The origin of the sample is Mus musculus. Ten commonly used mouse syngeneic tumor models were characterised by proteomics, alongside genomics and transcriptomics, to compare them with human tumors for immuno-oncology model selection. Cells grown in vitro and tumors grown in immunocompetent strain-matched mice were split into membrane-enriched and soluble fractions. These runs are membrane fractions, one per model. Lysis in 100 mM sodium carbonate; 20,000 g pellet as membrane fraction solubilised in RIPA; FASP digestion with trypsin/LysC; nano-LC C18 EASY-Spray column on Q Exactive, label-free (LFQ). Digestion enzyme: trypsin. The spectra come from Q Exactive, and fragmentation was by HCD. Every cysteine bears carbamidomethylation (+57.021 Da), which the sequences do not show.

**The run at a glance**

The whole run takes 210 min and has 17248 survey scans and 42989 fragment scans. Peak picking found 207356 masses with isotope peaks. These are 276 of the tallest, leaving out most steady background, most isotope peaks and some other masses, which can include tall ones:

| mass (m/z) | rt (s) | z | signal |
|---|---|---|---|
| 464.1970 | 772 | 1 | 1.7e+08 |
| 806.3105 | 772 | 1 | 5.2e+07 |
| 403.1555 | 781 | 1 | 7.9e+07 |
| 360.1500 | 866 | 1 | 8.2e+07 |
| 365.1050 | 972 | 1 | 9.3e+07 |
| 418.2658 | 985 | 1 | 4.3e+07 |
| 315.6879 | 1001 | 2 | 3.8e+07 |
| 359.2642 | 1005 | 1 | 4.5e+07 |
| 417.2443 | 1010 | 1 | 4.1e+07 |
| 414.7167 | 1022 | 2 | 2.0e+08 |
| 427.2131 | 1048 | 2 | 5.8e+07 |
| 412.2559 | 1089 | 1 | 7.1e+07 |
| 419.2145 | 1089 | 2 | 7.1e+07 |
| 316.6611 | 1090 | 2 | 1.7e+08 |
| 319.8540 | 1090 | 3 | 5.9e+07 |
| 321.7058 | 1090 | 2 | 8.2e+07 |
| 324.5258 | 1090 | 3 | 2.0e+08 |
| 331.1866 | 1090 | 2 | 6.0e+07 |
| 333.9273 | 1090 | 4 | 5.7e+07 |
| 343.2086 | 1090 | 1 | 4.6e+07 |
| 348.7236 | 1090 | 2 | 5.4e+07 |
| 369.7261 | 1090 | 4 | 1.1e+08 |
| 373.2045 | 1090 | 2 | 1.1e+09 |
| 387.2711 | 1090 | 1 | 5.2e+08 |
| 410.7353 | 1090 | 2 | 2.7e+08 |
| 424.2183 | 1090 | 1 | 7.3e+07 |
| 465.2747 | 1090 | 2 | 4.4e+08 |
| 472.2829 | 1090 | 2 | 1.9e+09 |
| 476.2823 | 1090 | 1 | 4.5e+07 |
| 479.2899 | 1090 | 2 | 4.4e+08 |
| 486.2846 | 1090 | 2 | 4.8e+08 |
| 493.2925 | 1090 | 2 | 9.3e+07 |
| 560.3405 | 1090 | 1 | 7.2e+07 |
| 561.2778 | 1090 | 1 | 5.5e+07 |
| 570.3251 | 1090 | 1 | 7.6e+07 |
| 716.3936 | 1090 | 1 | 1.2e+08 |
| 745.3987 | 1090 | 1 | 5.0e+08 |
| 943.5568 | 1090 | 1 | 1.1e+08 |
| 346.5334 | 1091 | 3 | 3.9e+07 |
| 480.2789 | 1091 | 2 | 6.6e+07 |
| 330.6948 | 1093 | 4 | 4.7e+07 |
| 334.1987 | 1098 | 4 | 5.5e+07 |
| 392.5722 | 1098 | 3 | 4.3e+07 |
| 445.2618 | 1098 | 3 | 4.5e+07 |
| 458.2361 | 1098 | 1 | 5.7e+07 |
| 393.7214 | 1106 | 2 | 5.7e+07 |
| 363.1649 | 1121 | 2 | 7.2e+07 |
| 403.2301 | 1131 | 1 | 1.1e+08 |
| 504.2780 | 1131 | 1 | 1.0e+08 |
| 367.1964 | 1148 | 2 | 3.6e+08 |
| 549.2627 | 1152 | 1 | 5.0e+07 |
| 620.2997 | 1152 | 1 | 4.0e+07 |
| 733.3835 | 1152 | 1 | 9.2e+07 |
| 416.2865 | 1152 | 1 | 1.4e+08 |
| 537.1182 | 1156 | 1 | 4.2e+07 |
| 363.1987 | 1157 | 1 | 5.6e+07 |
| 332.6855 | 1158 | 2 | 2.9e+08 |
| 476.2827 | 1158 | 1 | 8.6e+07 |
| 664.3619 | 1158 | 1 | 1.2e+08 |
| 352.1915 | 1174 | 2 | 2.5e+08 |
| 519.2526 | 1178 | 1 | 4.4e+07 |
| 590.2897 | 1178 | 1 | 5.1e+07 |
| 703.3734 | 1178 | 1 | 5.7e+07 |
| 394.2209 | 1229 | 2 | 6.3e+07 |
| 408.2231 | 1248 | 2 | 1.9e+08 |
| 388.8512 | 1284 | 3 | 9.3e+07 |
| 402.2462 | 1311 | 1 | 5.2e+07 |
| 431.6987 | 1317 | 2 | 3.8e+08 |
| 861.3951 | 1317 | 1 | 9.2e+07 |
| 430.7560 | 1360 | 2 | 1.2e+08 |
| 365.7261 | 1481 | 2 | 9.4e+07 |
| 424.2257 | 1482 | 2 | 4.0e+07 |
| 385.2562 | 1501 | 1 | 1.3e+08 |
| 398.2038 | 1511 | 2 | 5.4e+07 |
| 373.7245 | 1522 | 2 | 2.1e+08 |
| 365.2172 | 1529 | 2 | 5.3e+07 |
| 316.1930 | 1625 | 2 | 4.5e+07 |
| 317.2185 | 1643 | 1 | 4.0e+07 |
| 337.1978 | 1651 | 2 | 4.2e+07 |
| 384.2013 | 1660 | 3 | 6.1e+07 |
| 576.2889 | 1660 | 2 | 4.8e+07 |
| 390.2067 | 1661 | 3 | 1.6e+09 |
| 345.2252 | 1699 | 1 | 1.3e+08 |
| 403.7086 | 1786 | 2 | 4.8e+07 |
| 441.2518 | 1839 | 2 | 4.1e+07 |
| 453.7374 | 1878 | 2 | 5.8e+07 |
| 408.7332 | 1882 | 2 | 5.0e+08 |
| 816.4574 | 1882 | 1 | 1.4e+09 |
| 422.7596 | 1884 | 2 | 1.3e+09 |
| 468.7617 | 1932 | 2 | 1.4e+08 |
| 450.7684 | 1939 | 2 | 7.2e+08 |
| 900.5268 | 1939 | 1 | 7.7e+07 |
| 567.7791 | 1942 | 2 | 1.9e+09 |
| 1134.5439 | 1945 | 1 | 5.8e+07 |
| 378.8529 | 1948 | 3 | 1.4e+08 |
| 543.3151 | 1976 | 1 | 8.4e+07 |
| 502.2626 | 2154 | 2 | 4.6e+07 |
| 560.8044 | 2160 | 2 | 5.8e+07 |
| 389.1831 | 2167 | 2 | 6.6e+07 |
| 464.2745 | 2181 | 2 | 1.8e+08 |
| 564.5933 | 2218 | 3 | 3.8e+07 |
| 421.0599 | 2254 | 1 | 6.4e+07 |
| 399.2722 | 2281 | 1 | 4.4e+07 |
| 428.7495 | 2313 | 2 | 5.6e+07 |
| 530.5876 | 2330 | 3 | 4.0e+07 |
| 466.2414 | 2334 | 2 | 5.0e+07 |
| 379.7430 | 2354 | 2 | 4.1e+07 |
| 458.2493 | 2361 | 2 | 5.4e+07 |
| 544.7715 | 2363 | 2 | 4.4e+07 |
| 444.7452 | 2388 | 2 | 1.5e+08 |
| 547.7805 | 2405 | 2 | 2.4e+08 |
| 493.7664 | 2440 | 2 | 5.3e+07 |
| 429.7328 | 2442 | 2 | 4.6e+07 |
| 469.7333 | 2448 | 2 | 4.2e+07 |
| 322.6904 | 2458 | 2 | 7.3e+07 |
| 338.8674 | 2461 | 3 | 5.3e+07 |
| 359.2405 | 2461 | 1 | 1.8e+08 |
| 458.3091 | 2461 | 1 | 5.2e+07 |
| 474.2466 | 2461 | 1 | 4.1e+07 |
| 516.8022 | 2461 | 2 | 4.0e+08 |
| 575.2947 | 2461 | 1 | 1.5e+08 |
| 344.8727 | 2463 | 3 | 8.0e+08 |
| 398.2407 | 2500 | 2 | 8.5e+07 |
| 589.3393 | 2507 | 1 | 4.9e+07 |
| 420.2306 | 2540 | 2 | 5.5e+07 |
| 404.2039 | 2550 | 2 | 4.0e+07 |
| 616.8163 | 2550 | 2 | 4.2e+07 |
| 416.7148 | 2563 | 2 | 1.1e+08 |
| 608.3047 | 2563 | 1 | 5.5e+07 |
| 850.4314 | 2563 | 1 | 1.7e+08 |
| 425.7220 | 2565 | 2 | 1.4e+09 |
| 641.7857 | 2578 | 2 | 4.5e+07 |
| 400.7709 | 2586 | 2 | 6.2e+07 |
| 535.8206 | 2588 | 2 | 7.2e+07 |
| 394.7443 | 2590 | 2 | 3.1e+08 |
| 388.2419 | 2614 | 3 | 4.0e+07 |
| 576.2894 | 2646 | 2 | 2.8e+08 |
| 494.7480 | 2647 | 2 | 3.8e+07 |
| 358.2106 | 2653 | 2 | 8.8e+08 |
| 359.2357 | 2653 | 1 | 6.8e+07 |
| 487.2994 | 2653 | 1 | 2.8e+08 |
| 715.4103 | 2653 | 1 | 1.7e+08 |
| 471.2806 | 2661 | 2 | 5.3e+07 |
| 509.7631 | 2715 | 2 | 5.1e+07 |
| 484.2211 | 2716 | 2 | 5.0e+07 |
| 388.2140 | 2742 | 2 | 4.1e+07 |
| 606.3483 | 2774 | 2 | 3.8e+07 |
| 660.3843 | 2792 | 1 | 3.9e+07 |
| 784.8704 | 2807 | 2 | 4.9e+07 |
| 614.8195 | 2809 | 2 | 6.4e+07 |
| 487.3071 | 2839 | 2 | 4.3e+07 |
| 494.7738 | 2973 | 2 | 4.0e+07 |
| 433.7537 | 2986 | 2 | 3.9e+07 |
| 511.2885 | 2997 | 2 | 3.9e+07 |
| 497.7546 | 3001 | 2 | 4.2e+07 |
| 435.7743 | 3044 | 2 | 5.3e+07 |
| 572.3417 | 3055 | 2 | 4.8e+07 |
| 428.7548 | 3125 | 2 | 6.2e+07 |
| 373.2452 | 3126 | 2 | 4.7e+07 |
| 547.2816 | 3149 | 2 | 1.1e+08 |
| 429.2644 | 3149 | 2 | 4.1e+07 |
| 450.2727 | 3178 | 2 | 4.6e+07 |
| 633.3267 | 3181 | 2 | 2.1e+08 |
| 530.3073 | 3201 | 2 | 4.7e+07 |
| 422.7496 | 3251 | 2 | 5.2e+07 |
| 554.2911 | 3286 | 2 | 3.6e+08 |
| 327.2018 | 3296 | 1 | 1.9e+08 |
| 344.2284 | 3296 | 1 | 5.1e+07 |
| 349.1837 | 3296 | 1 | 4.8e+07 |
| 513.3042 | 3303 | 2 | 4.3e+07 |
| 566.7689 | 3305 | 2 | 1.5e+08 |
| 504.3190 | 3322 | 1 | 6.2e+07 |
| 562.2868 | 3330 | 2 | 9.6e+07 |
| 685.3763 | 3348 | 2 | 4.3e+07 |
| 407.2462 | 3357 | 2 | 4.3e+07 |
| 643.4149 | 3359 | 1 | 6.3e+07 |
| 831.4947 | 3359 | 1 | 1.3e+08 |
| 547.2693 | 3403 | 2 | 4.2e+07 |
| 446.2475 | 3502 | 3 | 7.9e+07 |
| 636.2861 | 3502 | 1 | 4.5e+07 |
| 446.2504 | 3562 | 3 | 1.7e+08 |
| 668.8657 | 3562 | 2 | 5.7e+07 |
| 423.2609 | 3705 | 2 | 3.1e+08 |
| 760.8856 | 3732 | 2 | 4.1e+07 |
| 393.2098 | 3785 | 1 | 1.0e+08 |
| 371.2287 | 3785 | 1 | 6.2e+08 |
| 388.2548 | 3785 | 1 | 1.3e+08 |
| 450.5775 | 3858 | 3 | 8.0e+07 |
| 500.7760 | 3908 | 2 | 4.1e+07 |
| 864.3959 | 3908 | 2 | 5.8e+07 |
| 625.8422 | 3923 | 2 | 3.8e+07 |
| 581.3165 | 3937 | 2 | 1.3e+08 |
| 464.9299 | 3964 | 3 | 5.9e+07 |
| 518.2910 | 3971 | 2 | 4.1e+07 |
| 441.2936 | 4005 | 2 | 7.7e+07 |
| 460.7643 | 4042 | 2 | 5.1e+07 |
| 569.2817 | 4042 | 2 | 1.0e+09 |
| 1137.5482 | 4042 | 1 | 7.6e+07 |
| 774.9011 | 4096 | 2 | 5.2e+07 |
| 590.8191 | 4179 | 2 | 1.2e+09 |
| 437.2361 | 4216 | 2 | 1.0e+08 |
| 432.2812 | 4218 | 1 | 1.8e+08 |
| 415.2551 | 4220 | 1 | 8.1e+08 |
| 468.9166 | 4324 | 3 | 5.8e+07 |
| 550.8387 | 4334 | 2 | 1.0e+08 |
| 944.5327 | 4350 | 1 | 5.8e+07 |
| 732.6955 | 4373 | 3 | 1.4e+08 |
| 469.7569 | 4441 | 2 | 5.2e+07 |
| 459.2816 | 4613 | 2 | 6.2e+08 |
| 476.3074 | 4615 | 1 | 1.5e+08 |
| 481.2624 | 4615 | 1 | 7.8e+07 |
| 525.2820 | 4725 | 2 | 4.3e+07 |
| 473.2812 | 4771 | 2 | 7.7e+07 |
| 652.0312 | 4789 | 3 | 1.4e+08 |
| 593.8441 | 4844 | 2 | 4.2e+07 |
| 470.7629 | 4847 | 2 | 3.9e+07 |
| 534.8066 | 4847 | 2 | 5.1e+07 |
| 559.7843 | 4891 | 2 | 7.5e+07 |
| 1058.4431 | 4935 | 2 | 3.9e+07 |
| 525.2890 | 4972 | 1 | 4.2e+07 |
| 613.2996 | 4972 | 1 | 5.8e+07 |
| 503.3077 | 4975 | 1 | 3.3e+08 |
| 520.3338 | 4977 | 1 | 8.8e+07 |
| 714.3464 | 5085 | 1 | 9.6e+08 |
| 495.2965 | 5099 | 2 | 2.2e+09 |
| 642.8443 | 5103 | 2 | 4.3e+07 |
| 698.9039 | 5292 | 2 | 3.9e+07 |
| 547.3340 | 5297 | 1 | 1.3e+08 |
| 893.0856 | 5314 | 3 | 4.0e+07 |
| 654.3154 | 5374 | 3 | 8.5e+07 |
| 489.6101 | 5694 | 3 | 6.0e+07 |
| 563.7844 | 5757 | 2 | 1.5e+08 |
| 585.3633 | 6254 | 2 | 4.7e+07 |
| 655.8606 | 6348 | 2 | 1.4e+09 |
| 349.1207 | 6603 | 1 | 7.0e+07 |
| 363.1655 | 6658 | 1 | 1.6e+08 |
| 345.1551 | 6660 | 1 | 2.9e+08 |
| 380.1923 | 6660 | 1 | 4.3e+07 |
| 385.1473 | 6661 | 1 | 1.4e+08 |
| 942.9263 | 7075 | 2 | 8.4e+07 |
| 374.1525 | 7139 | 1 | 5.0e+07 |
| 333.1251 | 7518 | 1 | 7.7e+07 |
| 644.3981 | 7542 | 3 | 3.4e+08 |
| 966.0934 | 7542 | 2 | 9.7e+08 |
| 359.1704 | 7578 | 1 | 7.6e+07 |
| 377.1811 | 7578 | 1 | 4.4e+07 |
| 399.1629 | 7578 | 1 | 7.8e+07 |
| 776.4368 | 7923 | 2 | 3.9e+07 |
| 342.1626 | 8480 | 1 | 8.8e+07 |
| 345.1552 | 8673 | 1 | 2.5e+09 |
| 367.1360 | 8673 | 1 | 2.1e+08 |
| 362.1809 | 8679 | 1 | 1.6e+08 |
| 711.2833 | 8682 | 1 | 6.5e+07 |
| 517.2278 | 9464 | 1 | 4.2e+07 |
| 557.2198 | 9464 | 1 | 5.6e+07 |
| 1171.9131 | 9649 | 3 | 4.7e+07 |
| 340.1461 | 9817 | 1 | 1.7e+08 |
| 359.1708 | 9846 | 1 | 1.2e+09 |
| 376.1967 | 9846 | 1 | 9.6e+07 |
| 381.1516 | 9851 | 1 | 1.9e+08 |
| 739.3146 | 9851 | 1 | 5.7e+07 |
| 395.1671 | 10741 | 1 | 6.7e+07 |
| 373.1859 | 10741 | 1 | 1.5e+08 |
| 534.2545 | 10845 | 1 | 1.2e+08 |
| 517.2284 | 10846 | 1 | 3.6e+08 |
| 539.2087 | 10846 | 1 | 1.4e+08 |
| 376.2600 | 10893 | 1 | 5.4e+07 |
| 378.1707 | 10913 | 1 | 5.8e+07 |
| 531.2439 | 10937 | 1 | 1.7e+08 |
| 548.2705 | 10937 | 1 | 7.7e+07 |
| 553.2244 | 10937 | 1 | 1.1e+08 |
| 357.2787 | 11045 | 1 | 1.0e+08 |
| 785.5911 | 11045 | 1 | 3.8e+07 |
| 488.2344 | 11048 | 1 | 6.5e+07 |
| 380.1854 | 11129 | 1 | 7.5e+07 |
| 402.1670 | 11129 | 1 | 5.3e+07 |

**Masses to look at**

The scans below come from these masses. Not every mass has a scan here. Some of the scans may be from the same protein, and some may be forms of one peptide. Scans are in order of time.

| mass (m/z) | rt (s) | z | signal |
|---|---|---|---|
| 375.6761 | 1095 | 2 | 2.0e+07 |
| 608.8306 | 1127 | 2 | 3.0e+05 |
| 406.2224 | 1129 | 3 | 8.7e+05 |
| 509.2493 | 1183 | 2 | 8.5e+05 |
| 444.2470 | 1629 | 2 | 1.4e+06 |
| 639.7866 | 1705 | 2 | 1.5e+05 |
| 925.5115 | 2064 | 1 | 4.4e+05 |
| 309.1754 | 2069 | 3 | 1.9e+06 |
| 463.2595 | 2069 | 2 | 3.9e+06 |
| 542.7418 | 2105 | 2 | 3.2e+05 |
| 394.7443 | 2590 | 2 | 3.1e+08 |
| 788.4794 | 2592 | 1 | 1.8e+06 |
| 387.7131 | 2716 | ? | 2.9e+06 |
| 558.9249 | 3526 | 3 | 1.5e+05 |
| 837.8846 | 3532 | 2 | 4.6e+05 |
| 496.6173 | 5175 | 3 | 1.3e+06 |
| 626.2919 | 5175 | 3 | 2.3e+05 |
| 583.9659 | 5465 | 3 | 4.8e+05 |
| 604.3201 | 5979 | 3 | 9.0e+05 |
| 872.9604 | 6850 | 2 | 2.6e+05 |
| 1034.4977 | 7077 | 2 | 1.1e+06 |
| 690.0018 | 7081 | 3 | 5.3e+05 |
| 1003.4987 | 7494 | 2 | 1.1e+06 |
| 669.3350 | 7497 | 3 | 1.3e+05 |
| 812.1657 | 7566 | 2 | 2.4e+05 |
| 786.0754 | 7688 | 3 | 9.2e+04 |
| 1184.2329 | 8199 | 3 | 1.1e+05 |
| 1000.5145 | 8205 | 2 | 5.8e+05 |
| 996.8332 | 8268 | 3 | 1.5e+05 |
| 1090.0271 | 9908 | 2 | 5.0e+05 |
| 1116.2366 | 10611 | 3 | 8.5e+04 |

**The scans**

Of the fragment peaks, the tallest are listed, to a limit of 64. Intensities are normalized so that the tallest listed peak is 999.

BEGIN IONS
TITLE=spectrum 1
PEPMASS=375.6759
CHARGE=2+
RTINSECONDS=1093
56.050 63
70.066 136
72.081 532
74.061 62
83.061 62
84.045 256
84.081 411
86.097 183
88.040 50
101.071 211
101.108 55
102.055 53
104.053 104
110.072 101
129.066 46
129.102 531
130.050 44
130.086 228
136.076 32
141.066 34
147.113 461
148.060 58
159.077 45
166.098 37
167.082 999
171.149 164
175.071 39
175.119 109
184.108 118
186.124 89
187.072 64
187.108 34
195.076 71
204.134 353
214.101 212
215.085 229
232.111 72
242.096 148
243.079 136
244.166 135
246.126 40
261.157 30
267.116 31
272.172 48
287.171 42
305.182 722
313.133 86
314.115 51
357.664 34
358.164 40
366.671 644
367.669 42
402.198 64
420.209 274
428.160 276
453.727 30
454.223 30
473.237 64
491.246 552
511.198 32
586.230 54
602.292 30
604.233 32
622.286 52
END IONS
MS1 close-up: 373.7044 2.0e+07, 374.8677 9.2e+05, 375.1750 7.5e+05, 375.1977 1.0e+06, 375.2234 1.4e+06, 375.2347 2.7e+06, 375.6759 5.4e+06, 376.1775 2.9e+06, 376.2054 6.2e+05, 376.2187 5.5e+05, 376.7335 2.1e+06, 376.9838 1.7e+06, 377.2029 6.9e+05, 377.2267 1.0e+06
Fragment ions: y1 +K (147.11), y2 +G (204.13), y3 +T (305.18), y4 +D (420.21), y5 +A (491.25), y5^2+ (246.13), y6 +M (622.29), y1-18 (129.10), y1-17 (130.09), y2-18 (186.12), y2-17 (187.11), y3-18 (287.17), y4-18 (402.20), y5-18 (473.24), b2-18 (242.10), b2-17 (243.08), b3-18 (313.13), b3-17 (314.12), b4-18 (428.16), b6-18 (586.23), a1 (101.07), a2 (232.11), prec-18^2+ (366.67), TG-18 internal (141.07), TG internal (159.08), AD internal (187.07), immonium T (74.06), immonium Q-17 (84.05), immonium K-17 (84.08), immonium D (88.04), immonium K (101.11), immonium M (104.05)
First choice: QMADTGK (prob. 0.99)
From: Heterogeneous nuclear ribonucleoprotein U (Hnrnpu, Q8VEK3)

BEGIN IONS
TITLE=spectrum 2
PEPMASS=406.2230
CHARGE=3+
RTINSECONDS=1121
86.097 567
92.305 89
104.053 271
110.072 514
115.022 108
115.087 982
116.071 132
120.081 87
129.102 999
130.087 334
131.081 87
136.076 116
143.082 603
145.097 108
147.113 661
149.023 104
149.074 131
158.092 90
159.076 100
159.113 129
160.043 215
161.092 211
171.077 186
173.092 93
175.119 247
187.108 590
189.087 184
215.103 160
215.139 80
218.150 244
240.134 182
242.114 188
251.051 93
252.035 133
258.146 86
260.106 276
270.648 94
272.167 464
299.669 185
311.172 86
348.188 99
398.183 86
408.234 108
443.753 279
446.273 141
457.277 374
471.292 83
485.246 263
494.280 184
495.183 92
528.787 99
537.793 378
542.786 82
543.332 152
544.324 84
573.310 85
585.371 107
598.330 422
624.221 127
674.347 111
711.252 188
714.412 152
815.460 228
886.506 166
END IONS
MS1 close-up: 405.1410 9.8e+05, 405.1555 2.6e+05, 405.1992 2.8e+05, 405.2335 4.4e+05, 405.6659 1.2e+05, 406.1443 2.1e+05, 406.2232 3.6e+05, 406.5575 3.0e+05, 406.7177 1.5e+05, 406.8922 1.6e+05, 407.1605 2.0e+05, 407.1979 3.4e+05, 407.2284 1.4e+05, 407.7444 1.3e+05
Fragment ions: y1 +K (147.11), y2 +A (218.15), y3^2+ +A (145.10), y5 +PA (457.28), y6 +K (585.37), y7 +E (714.41), y8 +T (815.46), y8^2+ (408.23), y9 +A (886.51), y9^2+ (443.75), y10^2+ +T (494.28), y11^2+ +S (537.79), y12^2+ +A (573.31), b2 +AA (143.08), y1-18 (129.10), y1-17 (130.09), y11-18^2+ (528.79), a2 (115.09), PAA internal (240.13), PAAA internal (311.17)
First choice: AASTATEKPAAAK (prob. 0.99)
From: Histone H1.1 (H1-1, P43275)

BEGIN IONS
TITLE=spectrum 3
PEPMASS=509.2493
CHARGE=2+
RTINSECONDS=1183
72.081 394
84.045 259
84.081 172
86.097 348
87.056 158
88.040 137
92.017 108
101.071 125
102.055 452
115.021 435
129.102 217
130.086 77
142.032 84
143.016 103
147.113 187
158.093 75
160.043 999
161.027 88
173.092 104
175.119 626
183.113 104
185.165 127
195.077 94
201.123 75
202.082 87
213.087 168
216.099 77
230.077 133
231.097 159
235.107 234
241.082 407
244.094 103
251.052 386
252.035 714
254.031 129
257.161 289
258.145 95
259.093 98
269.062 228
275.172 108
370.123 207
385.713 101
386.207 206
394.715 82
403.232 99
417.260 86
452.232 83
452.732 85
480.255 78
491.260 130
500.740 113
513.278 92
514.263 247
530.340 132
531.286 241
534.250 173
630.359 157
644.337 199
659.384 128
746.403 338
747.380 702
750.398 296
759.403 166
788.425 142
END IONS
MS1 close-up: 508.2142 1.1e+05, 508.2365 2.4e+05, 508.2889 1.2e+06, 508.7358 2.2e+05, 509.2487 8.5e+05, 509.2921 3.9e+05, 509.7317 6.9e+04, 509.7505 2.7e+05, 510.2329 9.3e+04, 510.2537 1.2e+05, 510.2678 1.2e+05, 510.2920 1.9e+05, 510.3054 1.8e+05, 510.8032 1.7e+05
Fragment ions: y1 +K (147.11), y2 +Q (275.17), y3 +Q (403.23), y4 +Q (531.29), y5 +V (630.36), y6 +E (759.40), b2 +EE (259.09), y1-18 (129.10), y1-17 (130.09), y2-18 (257.16), y2-17 (258.15), y3-17 (386.21), y4-18 (513.28), y4-17 (514.26), b2-18 (241.08), b3-18 (370.12), a1 (102.06), a2 (231.10), prec-17^2+ (500.74), immonium V (72.08), immonium E-18 (84.05), immonium K-17 (84.08), immonium Q (101.07)
First choice: EEEVQQQK (prob. 0.99)
From: FAS-associated factor 2 (Faf2, Q3TDN2)

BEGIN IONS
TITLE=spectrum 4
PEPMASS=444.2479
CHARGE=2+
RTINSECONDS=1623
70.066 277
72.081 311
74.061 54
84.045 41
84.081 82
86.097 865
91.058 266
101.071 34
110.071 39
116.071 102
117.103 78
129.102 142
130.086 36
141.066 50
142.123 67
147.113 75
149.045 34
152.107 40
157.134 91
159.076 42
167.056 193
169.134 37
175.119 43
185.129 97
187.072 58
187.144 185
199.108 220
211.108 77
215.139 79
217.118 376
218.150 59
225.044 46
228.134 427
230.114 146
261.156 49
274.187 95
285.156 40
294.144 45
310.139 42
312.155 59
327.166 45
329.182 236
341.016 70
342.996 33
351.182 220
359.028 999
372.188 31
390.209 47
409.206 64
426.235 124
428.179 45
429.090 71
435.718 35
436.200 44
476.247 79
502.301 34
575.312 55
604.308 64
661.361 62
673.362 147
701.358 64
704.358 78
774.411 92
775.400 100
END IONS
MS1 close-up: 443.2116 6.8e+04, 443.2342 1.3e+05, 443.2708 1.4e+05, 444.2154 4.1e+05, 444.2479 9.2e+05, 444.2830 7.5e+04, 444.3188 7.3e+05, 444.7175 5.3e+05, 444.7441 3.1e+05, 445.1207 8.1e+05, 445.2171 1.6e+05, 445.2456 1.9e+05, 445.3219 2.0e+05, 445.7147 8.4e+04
Fragment ions: y1 +K (147.11), y2 +N (261.16), y4 +LQ (502.30), y6 +GN (673.36), y7 +T (774.41), b2 +LT (215.14), y1-18 (129.10), y1-17 (130.09), y3-17 (372.19), a2 (187.14), GNL internal (285.16), immonium T (74.06), immonium Q-17 (84.05), immonium K-17 (84.08), immonium L/I (86.10), immonium Q (101.07)
First choice: LTGNLQNK (prob. 0.90)
From: Metadherin (Mtdh, F6QHD1)

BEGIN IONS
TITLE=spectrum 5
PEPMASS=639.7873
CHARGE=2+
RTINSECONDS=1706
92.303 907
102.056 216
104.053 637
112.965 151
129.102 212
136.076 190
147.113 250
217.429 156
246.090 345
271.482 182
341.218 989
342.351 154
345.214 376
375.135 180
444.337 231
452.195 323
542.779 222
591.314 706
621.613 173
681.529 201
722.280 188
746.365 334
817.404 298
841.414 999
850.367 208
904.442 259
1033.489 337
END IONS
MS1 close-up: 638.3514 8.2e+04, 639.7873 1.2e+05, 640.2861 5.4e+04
Fragment ions: y1 +K (147.11), y3 +PT (345.21), y7 (746.37), y8 +A (817.40), y9 +S (904.44), y10 +E (1033.49), b2 +MN (246.09), b3 +E (375.14), y1-18 (129.10), immonium E (102.06), immonium M (104.05)
First choice: MNESASGQEPTK (prob. 0.99)
From: Homeobox protein Hox-D10 (Hoxd10, P28359)

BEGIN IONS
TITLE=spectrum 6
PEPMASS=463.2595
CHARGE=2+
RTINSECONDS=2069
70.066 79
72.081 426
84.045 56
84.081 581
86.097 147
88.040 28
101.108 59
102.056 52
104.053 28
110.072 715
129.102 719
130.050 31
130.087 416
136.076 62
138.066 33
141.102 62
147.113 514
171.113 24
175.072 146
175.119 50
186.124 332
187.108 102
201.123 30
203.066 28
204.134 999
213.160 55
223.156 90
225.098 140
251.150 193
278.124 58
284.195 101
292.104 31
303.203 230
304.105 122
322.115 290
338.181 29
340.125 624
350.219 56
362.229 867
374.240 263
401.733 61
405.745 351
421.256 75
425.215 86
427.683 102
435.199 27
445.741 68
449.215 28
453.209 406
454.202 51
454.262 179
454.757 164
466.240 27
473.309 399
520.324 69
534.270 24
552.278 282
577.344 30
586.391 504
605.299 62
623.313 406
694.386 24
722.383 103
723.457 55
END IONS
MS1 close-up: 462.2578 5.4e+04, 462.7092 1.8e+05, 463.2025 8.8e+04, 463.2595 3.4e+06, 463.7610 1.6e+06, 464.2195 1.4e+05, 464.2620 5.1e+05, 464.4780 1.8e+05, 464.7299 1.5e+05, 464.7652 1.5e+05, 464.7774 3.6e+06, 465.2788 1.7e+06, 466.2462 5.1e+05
Fragment ions: y1 +K (147.11), y2 +G (204.13), y3 +V (303.20), y4 +A (374.24), y5 +V (473.31), y6 +L (586.39), y7 +H (723.46), y7^2+ (362.23), y8^2+ +S (405.75), b2 +DS (203.07), b3 +H (340.13), b4 +L (453.21), b5 +V (552.28), b6 +A (623.31), b7 +V (722.38), y1-18 (129.10), y1-17 (130.09), y2-18 (186.12), y2-17 (187.11), b3-18 (322.12), b4-18 (435.20), b5-18 (534.27), b6-18 (605.30), a1 (88.04), a2 (175.07), a4 (425.22), a7 (694.39), VA internal (171.11), LV internal (213.16), HL-28 internal (223.16), SH internal (225.10), HL internal (251.15), LVA internal (284.20), SHL internal (338.18), HLV internal (350.22), HLVA internal (421.26), immonium V (72.08), immonium K-17 (84.08), immonium L/I (86.10), immonium K (101.11), immonium H (110.07)
First choice: DSHLVAVGK (prob. 0.99)
From: Deoxyribonuclease-1 (Dnase1, P49183)

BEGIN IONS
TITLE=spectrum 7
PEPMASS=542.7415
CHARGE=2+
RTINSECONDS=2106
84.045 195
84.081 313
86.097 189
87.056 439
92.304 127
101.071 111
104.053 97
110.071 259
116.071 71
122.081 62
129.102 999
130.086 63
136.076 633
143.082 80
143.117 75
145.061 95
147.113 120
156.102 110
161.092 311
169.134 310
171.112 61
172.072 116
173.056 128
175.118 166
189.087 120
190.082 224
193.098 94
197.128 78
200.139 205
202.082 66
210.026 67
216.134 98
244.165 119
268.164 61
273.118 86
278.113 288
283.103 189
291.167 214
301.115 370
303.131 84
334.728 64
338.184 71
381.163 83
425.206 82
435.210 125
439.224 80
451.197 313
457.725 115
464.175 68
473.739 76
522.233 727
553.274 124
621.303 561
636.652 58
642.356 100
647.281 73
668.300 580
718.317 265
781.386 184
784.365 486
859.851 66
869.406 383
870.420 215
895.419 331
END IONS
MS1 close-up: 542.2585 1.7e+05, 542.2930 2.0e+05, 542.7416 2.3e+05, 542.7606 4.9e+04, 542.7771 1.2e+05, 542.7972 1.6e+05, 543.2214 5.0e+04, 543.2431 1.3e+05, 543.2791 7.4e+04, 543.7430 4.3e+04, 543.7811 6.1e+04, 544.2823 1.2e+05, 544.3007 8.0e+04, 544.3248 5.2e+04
Fragment ions: y1 +K (147.11), y3 +GS (291.17), y4 +C (451.20), y5 +A (522.23), y6 +V (621.30), y7 +Y (784.37), b2 +N[Deamidated]G (173.06), b3 +Q (301.12), b4 +Y (464.18), y1-18 (129.10), y1-17 (130.09), y2-18 (216.13), b3-18 (283.10), a2 (145.06), a3 (273.12), immonium Q-17 (84.05), immonium K-17 (84.08), immonium Q (101.07), immonium Y (136.08)
First choice: N[Deamidated]GQYVACGSK (prob. 0.98)
From: U3 small nucleolar RNA-associated protein 18 homolog (Utp18, Q5SSI6)

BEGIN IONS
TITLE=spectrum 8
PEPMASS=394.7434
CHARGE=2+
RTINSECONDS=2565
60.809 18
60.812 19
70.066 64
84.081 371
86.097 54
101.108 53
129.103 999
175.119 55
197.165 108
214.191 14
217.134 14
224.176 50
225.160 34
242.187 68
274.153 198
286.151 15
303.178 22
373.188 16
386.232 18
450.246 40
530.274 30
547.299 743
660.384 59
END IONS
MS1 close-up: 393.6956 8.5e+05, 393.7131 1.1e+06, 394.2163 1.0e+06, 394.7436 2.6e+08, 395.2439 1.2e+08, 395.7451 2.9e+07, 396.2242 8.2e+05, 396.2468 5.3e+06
Fragment ions: y1 +R (175.12), y5 (547.30), y5^2+ (274.15), y6 +I (660.38), b2 +KI (242.19), y5-17 (530.27), b2-18 (224.18), b2-17 (225.16), a1 (101.11), a2 (214.19), prec-17^2+ (386.23), AAMV internal (373.19), immonium K-17 (84.08), immonium L/I (86.10)
First choice: KIAAMVR (prob. 0.90)
From: Dynein axonemal heavy chain 11 (Dnah11, E9Q7N9)

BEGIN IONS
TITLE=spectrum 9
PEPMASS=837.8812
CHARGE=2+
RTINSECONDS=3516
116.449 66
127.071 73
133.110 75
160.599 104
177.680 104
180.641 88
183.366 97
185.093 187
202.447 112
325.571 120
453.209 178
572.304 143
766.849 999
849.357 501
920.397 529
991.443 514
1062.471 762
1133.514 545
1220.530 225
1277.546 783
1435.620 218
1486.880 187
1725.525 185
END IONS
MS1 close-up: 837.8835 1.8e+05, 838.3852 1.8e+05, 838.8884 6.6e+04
Fragment ions: y7 (849.36), y8 +A (920.40), y9 +A (991.44), y10 +A (1062.47), y11 +A (1133.51), y12 +S (1220.53), y13 +G (1277.55), y15 +SA (1435.62), y16^2+ +P (766.85), PS internal (185.09)
First choice: AAPSAGSAAAAAEEEESR (prob. 0.99)
From: U3 small nucleolar RNA-associated protein 18 homolog (Utp18, Q5SSI6)

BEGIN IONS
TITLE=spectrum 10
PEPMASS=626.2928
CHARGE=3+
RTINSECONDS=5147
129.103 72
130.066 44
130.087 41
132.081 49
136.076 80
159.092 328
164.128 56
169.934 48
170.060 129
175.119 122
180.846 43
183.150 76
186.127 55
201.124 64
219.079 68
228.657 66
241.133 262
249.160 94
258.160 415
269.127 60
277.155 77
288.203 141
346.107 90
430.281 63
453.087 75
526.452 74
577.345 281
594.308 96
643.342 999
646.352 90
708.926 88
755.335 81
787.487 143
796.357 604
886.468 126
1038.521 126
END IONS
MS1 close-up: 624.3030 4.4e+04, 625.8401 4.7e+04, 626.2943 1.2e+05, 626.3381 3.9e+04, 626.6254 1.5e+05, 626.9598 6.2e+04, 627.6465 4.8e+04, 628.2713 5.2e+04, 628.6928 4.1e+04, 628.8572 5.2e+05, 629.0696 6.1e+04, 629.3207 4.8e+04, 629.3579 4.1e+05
Fragment ions: y1 +R (175.12), y2 +L (288.20), y5 +PEE (643.34), y7 +KD (886.47), y10^2+ +MGL (594.31), y13^2+ +CED (796.36), a2 (258.16), immonium W (159.09)
First choice: WVCEDMGLKDPEELR (prob. 0.90)
From: Transmembrane protein 132A (Tmem132a, Q922P8)

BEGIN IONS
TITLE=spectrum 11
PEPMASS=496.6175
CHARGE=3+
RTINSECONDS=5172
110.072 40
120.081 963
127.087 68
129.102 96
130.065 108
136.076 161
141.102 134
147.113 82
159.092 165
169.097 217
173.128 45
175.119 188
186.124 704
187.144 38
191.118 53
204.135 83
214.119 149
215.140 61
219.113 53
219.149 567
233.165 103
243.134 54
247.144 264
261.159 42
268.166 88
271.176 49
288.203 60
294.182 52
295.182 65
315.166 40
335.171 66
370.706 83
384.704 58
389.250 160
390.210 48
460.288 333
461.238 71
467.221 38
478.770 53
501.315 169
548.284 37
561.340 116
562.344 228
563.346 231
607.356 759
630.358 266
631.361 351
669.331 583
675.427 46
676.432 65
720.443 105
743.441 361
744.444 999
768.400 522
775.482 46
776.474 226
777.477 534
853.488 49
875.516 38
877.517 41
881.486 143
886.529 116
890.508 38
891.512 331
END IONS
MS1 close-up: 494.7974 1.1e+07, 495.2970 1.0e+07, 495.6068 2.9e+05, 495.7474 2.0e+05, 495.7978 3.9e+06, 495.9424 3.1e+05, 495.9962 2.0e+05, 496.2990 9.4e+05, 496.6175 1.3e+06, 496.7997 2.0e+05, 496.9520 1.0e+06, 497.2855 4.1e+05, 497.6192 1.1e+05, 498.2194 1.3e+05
Fragment ions: y1 +R (175.12), y2 +I (288.20), y3 +T (389.25), y4 +A (460.29), y5 +F (607.36), y6 +I (720.44), b6 (669.33), b6^2+ (335.17), b7 +V (768.40), b7^2+ (384.70), b8 +I (881.49), y2-17 (271.18), y3-18^2+ (186.12), a8 (853.49), immonium F (120.08)
First choice: TQRPADVIFATIR (prob. 0.99)
From: DNA replication licensing factor MCM7 (Mcm7, Q61881)
Further peaks fit a co-eluting peptide: VFLENVIR, 2+, precursor 495.30. Ions: b2 (247.14), y4 (501.32), y5 (630.36), y6 (743.44), y7 (890.51)

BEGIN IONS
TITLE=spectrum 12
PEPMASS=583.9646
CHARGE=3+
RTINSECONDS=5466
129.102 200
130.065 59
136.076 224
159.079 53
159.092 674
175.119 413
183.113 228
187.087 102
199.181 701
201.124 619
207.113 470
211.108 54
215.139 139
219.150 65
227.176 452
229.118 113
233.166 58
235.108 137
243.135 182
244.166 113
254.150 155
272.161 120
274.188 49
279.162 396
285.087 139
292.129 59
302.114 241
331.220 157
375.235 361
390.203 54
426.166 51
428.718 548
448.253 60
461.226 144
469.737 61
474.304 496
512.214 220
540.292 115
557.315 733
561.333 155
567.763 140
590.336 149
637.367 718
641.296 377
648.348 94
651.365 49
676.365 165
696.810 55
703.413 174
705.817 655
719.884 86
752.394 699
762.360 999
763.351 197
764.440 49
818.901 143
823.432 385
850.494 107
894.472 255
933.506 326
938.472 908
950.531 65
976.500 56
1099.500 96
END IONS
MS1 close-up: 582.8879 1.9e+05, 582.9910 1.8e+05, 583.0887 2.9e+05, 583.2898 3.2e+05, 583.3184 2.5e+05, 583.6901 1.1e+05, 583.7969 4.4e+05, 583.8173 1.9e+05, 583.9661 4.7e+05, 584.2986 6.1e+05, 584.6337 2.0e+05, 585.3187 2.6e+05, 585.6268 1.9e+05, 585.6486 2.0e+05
Fragment ions: y1 +R (175.12), y2 +R (331.22), y4 +PE (557.32), y4^2+ (279.16), y7^2+ +SPD (428.72), y9^2+ +YD (567.76), y10^2+ +F (641.30), y11^2+ +E (705.82), y12^2+ +I (762.36), y13^2+ +L (818.90), b2 +LL (227.18), y4-17 (540.29), y11-18^2+ (696.81), a2 (199.18), IEF internal (390.20), FYD internal (426.17), immonium Y (136.08)
First choice: LLIEFYDSPDPERR (prob. 0.99)
From: 1-acyl-sn-glycerol-3-phosphate acyltransferase epsilon (Agpat5, Q9D1E8)

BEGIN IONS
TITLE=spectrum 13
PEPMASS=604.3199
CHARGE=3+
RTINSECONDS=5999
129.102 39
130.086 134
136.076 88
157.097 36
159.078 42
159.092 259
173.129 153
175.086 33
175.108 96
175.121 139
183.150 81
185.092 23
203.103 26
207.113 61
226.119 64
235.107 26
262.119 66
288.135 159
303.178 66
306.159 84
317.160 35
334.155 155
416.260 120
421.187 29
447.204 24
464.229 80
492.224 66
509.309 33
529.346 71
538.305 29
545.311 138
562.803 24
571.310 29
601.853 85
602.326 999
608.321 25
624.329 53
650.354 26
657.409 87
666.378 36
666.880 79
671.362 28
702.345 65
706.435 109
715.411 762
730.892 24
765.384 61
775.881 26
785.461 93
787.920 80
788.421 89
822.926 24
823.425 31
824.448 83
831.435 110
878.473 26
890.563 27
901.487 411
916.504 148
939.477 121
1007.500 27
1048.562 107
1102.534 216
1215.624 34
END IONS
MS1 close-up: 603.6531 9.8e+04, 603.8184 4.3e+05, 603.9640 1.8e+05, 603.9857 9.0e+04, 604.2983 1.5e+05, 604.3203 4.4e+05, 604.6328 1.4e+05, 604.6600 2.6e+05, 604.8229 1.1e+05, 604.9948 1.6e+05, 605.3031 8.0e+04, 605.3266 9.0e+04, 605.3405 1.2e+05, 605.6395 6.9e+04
Fragment ions: y1 +R (175.12), y2 +Q (303.18), y3 +I (416.26), y4 +L (529.35), y5 +Q (657.41), y6 +Q (785.46), y7 +M (916.50), y9^2+ +PQ (571.31), y9-17^2+ (562.80), b2-18 (207.11), b8-64 (831.44)
First choice: [Gln->pyro-Glu]-QLIM[Oxidation]ANPQMQQLIQR (prob. 0.90)
From: Ubiquilin-1 (Ubqln1, Q8R317) (or a close relative)

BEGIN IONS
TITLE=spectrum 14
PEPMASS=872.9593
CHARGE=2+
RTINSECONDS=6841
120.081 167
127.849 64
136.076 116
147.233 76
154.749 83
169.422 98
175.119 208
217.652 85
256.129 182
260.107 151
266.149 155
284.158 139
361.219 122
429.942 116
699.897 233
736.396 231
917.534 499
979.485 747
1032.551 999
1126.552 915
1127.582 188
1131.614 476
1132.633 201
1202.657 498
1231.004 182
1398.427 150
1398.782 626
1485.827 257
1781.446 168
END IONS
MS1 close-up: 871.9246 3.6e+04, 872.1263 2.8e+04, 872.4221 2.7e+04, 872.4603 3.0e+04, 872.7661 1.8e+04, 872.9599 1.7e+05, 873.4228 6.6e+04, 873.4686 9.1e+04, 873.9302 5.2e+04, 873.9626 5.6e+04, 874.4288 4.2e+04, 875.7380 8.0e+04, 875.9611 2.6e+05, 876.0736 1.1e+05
Fragment ions: y1 +R (175.12), y3 +SV (361.22), y8 (917.53), y9 +D (1032.55), y10 +V (1131.61), y11 +A (1202.66), y13 +PV (1398.78), y13^2+ (699.90), y14 +S (1485.83), b2 +VC (260.11)
First choice: VCSPVAVDGLCLLSVR (prob. 0.99)
From: Transmembrane glycoprotein NMB (Gpnmb, Q99P91)

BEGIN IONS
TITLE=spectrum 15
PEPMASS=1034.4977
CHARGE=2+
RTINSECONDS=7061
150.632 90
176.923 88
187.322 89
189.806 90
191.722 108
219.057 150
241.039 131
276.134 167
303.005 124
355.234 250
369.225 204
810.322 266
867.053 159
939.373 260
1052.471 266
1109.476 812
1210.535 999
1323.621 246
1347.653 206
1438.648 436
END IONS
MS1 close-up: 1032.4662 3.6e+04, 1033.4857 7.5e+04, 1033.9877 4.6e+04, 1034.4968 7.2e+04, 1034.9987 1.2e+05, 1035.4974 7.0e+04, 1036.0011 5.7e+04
Fragment ions: y6 (810.32), y7 +E (939.37), y8 +I (1052.47), y9 +G (1109.48), y10 +T (1210.54), y11 +L (1323.62), y12 +D (1438.65), b3 +LLQ (355.23)
First choice: LLQFQDLTGIESMEQCR (prob. 0.99)
From: FAS-associated factor 2 (Faf2, Q3TDN2)

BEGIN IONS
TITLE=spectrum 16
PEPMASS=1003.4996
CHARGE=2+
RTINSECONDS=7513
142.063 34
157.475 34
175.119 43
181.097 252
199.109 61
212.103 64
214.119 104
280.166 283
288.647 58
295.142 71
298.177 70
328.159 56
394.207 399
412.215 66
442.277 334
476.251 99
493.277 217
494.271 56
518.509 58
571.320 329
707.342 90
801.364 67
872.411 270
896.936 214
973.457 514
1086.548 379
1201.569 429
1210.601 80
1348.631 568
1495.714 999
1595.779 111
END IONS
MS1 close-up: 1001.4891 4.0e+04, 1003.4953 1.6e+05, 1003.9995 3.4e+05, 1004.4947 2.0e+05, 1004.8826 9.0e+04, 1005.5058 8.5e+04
Fragment ions: y1 +R (175.12), y4 +PLG (442.28), y5 +E (571.32), y8 +ADD (872.41), y9 +T (973.46), y10 +I (1086.55), y11 +D (1201.57), y12 +F (1348.63), y13 +F (1495.71), y16^2+ +PTV (896.94), b2 +VN (214.12), b4 +PT (412.22), b4-18 (394.21), b5-18 (493.28), PT-18 internal (181.10), PT internal (199.11), NP internal (212.10), PTV-18 internal (280.17), FF internal (295.14), PTV internal (298.18), PTVFFD internal (707.34)
First choice: VNPTVFFDITADDEPLGR (prob. 0.99)
From: Peptidyl-prolyl cis-trans isomerase A (Ppia, P17742)

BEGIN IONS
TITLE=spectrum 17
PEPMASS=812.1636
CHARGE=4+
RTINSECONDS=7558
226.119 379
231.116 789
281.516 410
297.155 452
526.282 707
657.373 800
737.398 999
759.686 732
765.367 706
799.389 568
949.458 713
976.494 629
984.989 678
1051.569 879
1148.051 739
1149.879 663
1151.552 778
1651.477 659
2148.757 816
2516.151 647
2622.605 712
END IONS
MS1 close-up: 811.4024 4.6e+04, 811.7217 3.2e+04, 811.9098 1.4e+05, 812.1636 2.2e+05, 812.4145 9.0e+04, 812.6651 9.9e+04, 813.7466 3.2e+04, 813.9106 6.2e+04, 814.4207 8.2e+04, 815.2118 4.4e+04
Fragment ions: y9 (1151.55), y16^2+ (949.46), y17^2+ +A (984.99), y20^2+ +PQT (1148.05), y21^3+ +T (799.39), b2 +VM (231.12), b7 (737.40)
First choice: VMAPPLQITPQTATVAFDNVHFEYIEGQ[Deamidated]K (prob. 0.45) / VMAPPLQITPQTATVAFDN[Deamidated]VHFEYIEGQK (prob. 0.35)
The doubt is over which residue is modified.
From: Iron-sulfur clusters transporter ABCB7, mitochondrial (Abcb7, Q61102), if the peptide is right

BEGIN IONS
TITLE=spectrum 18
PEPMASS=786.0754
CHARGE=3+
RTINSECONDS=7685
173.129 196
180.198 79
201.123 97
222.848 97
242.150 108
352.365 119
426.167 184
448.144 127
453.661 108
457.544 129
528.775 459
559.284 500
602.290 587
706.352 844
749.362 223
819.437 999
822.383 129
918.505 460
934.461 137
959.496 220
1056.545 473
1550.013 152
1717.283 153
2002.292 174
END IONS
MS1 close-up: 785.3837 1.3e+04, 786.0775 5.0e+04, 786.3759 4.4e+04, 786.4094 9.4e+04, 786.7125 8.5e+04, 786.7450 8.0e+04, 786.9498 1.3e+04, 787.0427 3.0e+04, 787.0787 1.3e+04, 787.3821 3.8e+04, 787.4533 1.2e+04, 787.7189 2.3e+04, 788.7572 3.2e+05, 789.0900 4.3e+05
Fragment ions: y5 (559.28), y6 +F (706.35), y7 +I (819.44), y8 +V (918.51), b2 +LQ (242.15), b9 (934.46)
First choice: LQSYVNAGTPMYLVIFPEGTR (prob. 0.90)
From: 1-acyl-sn-glycerol-3-phosphate acyltransferase epsilon (Agpat5, Q9D1E8)

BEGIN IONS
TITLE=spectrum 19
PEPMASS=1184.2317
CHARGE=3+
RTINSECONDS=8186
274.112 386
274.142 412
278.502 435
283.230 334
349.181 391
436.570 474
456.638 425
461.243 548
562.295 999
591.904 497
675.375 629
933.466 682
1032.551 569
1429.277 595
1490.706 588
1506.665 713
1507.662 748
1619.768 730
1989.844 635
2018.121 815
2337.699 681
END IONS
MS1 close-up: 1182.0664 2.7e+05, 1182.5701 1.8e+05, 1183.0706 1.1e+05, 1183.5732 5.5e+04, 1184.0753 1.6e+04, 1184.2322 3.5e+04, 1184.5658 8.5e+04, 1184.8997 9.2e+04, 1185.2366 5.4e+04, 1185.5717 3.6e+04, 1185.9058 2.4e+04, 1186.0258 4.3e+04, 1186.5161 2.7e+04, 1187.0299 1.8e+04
Fragment ions: y4 (461.24), y5 +T (562.30), y6 +L (675.38), y8 +EE (933.47), y9 +V (1032.55), y13 (1506.67), y14 +L (1619.77), b12 (1490.71), y13 M+1 (1507.66)
First choice: DYRPIPELDVYEAEGLALDDEDVEELTASQR (prob. 0.90)
From: DNA replication licensing factor MCM2 (Mcm2, P97310)

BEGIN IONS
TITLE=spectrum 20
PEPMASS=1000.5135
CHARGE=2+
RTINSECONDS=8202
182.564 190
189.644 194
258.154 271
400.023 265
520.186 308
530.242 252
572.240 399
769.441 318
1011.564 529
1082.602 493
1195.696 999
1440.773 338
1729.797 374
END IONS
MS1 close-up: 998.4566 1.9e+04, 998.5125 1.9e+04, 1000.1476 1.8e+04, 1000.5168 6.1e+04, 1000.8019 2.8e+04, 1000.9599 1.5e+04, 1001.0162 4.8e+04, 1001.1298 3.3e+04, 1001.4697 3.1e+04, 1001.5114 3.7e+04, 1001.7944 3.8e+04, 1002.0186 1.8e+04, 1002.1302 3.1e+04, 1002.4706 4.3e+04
Fragment ions: b2 +RT (258.15), b7 (769.44), b9 +LE (1011.56), b10 +A (1082.60), b11 +L (1195.70)
First choice: RTPMGLLLEALGQEQEAGS (prob. 0.90)
From: PRA1 family protein 2 (Praf2, Q9JIG8)

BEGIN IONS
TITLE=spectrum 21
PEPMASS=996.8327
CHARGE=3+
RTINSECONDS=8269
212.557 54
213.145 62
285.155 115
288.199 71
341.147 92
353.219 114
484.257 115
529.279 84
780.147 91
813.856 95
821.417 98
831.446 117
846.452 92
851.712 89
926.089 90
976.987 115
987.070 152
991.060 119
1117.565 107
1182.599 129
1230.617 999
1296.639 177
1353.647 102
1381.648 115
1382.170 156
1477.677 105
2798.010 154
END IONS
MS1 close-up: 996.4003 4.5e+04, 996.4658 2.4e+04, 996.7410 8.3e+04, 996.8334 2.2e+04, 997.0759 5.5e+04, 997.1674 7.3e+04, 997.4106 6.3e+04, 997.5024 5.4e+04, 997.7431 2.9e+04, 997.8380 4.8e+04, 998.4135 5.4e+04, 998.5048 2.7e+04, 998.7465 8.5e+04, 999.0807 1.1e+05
Fragment ions: y2 +IR (288.20), y7 (846.45), y19^2+ (1117.57), y21^2+ +PE (1230.62), y24^2+ +GNM (1381.65), b5 (529.28), b12 (1296.64), LGN internal (285.16), PEN internal (341.15)
First choice: LLGNMPENAQIDDDLFDKINEAMLIR (prob. 0.60)
From: Non-SMC condensin I complex, subunit G (Ncapg, E9PWG6), if the peptide is right

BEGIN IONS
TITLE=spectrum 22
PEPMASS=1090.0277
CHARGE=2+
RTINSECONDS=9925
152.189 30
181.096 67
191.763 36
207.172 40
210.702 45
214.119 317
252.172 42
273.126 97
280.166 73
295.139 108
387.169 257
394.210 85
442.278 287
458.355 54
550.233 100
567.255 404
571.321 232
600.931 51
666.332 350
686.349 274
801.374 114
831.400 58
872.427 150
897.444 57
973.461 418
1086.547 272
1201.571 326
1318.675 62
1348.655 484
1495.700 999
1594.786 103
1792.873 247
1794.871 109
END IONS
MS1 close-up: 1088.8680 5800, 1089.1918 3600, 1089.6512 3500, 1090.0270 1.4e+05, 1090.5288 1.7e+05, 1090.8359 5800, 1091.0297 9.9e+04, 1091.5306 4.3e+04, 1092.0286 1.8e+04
Relative to scan 16, this peptide measures about 173.06 Da heavier. Shared peaks include that scan's y4, y5, y9, y10, y11, y12 and y13. Moved by the same mass: that scan's b2 to 387.17 (b3 here).
Fragment ions: y4 (442.28), y5 +E (571.32), y6 +D (686.35), y7 +D (801.37), y9 +TA (973.46), y10 +I (1086.55), y11 +D (1201.57), y12 +F (1348.66), y13 +F (1495.70), y14 +V (1594.79), y16 +PT (1792.87), b2 +[Acetyl]-MV (273.13), b3 +N (387.17), b7 (831.40), b5-18 (567.26), b6-18 (666.33), VN internal (214.12), VFF internal (394.21)
First choice: [Acetyl]-MVNPTVFFDITADDEPLGR (prob. 0.99)
From: Peptidyl-prolyl cis-trans isomerase A (Ppia, P17742)

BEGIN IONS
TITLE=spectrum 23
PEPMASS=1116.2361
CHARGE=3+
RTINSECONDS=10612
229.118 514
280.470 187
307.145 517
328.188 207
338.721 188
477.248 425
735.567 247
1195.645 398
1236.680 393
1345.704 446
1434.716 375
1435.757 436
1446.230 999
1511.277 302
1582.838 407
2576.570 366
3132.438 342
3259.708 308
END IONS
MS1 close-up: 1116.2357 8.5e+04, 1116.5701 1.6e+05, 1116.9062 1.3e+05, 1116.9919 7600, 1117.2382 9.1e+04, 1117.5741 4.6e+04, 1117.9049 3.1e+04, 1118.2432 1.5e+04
Fragment ions: y2 +CK (307.15), y4 +GI (477.25), y13 (1434.72), b2 +LD (229.12), b3 +V (328.19)
First choice: LDVENSSDVAVSVLHSLFSMTPLSELVGICK (prob. 0.60)
From: Non-SMC condensin I complex, subunit G (Ncapg, E9PWG6), if the peptide is right

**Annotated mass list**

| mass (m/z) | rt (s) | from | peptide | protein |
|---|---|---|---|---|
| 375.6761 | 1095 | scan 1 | QMADTGK | Hnrnpu |
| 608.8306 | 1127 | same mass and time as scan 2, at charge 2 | AASTATEKPAAAK | H1-1 |
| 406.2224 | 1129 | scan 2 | AASTATEKPAAAK | H1-1 |
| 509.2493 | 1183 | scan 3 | EEEVQQQK | Faf2 |
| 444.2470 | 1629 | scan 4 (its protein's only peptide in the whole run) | LTGNLQNK | Mtdh (rests on one peptide) |
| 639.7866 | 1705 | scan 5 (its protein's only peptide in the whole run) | MNESASGQEPTK | Hoxd10 (rests on one peptide) |
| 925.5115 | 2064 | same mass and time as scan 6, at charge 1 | DSHLVAVGK | Dnase1 |
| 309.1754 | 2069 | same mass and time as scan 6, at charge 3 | DSHLVAVGK | Dnase1 |
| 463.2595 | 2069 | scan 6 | DSHLVAVGK | Dnase1 |
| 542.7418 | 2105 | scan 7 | N[Deamidated]GQYVACGSK | Utp18 |
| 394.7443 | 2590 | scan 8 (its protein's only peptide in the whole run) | KIAAMVR | Dnah11 (rests on one peptide) |
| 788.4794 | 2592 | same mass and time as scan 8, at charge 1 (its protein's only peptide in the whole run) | KIAAMVR | Dnah11 (rests on one peptide) |
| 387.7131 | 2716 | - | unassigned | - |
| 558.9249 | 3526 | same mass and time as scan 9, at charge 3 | AAPSAGSAAAAAEEEESR | Utp18 |
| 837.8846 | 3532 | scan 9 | AAPSAGSAAAAAEEEESR | Utp18 |
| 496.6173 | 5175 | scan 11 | TQRPADVIFATIR | Mcm7 |
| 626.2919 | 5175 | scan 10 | WVCEDMGLKDPEELR | Tmem132a |
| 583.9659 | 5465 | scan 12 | LLIEFYDSPDPERR | Agpat5 |
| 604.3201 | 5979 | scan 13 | [Gln->pyro-Glu]-QLIM[Oxidation]ANPQMQQLIQR | Ubqln1 (or a close relative) |
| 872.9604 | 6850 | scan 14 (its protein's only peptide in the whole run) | VCSPVAVDGLCLLSVR | Gpnmb (rests on one peptide) |
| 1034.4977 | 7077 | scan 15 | LLQFQDLTGIESMEQCR | Faf2 |
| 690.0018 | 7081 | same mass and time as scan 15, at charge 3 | LLQFQDLTGIESMEQCR | Faf2 |
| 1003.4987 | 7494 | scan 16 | VNPTVFFDITADDEPLGR | Ppia |
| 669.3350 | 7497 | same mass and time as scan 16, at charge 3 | VNPTVFFDITADDEPLGR | Ppia |
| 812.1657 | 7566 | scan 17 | VMAPPLQITPQTATVAFDNVHFEYIEGQ[Deamidated]K (only a guess) | Abcb7, if the peptide is right |
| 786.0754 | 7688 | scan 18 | LQSYVNAGTPMYLVIFPEGTR | Agpat5 |
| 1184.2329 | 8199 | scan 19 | DYRPIPELDVYEAEGLALDDEDVEELTASQR | Mcm2 |
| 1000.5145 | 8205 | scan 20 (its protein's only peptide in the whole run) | RTPMGLLLEALGQEQEAGS | Praf2 (rests on one peptide) |
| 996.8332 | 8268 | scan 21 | LLGNMPENAQIDDDLFDKINEAMLIR (uncertain) | Ncapg, if the peptide is right |
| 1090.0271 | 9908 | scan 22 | [Acetyl]-MVNPTVFFDITADDEPLGR | Ppia |
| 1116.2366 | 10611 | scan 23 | LDVENSSDVAVSVLHSLFSMTPLSELVGICK (uncertain) | Ncapg, if the peptide is right |

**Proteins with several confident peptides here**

- Scans 3 and 15: 2 peptides of FAS-associated factor 2 (Faf2, Q3TDN2). These scans cover residues 17-33 and 322-329 of its 445 residues.
- Scans 7 and 9: 2 peptides of U3 small nucleolar RNA-associated protein 18 homolog (Utp18, Q5SSI6). These scans cover residues 48-65 and 432-441 of its 552 residues.
- Scans 12 and 18: 2 peptides of 1-acyl-sn-glycerol-3-phosphate acyltransferase epsilon (Agpat5, Q9D1E8). These scans cover residues 156-176 and 292-305 of its 365 residues.
- Scans 16 and 22: 2 peptides of Peptidyl-prolyl cis-trans isomerase A (Ppia, P17742). These scans cover residues 1-19 of its 164 residues.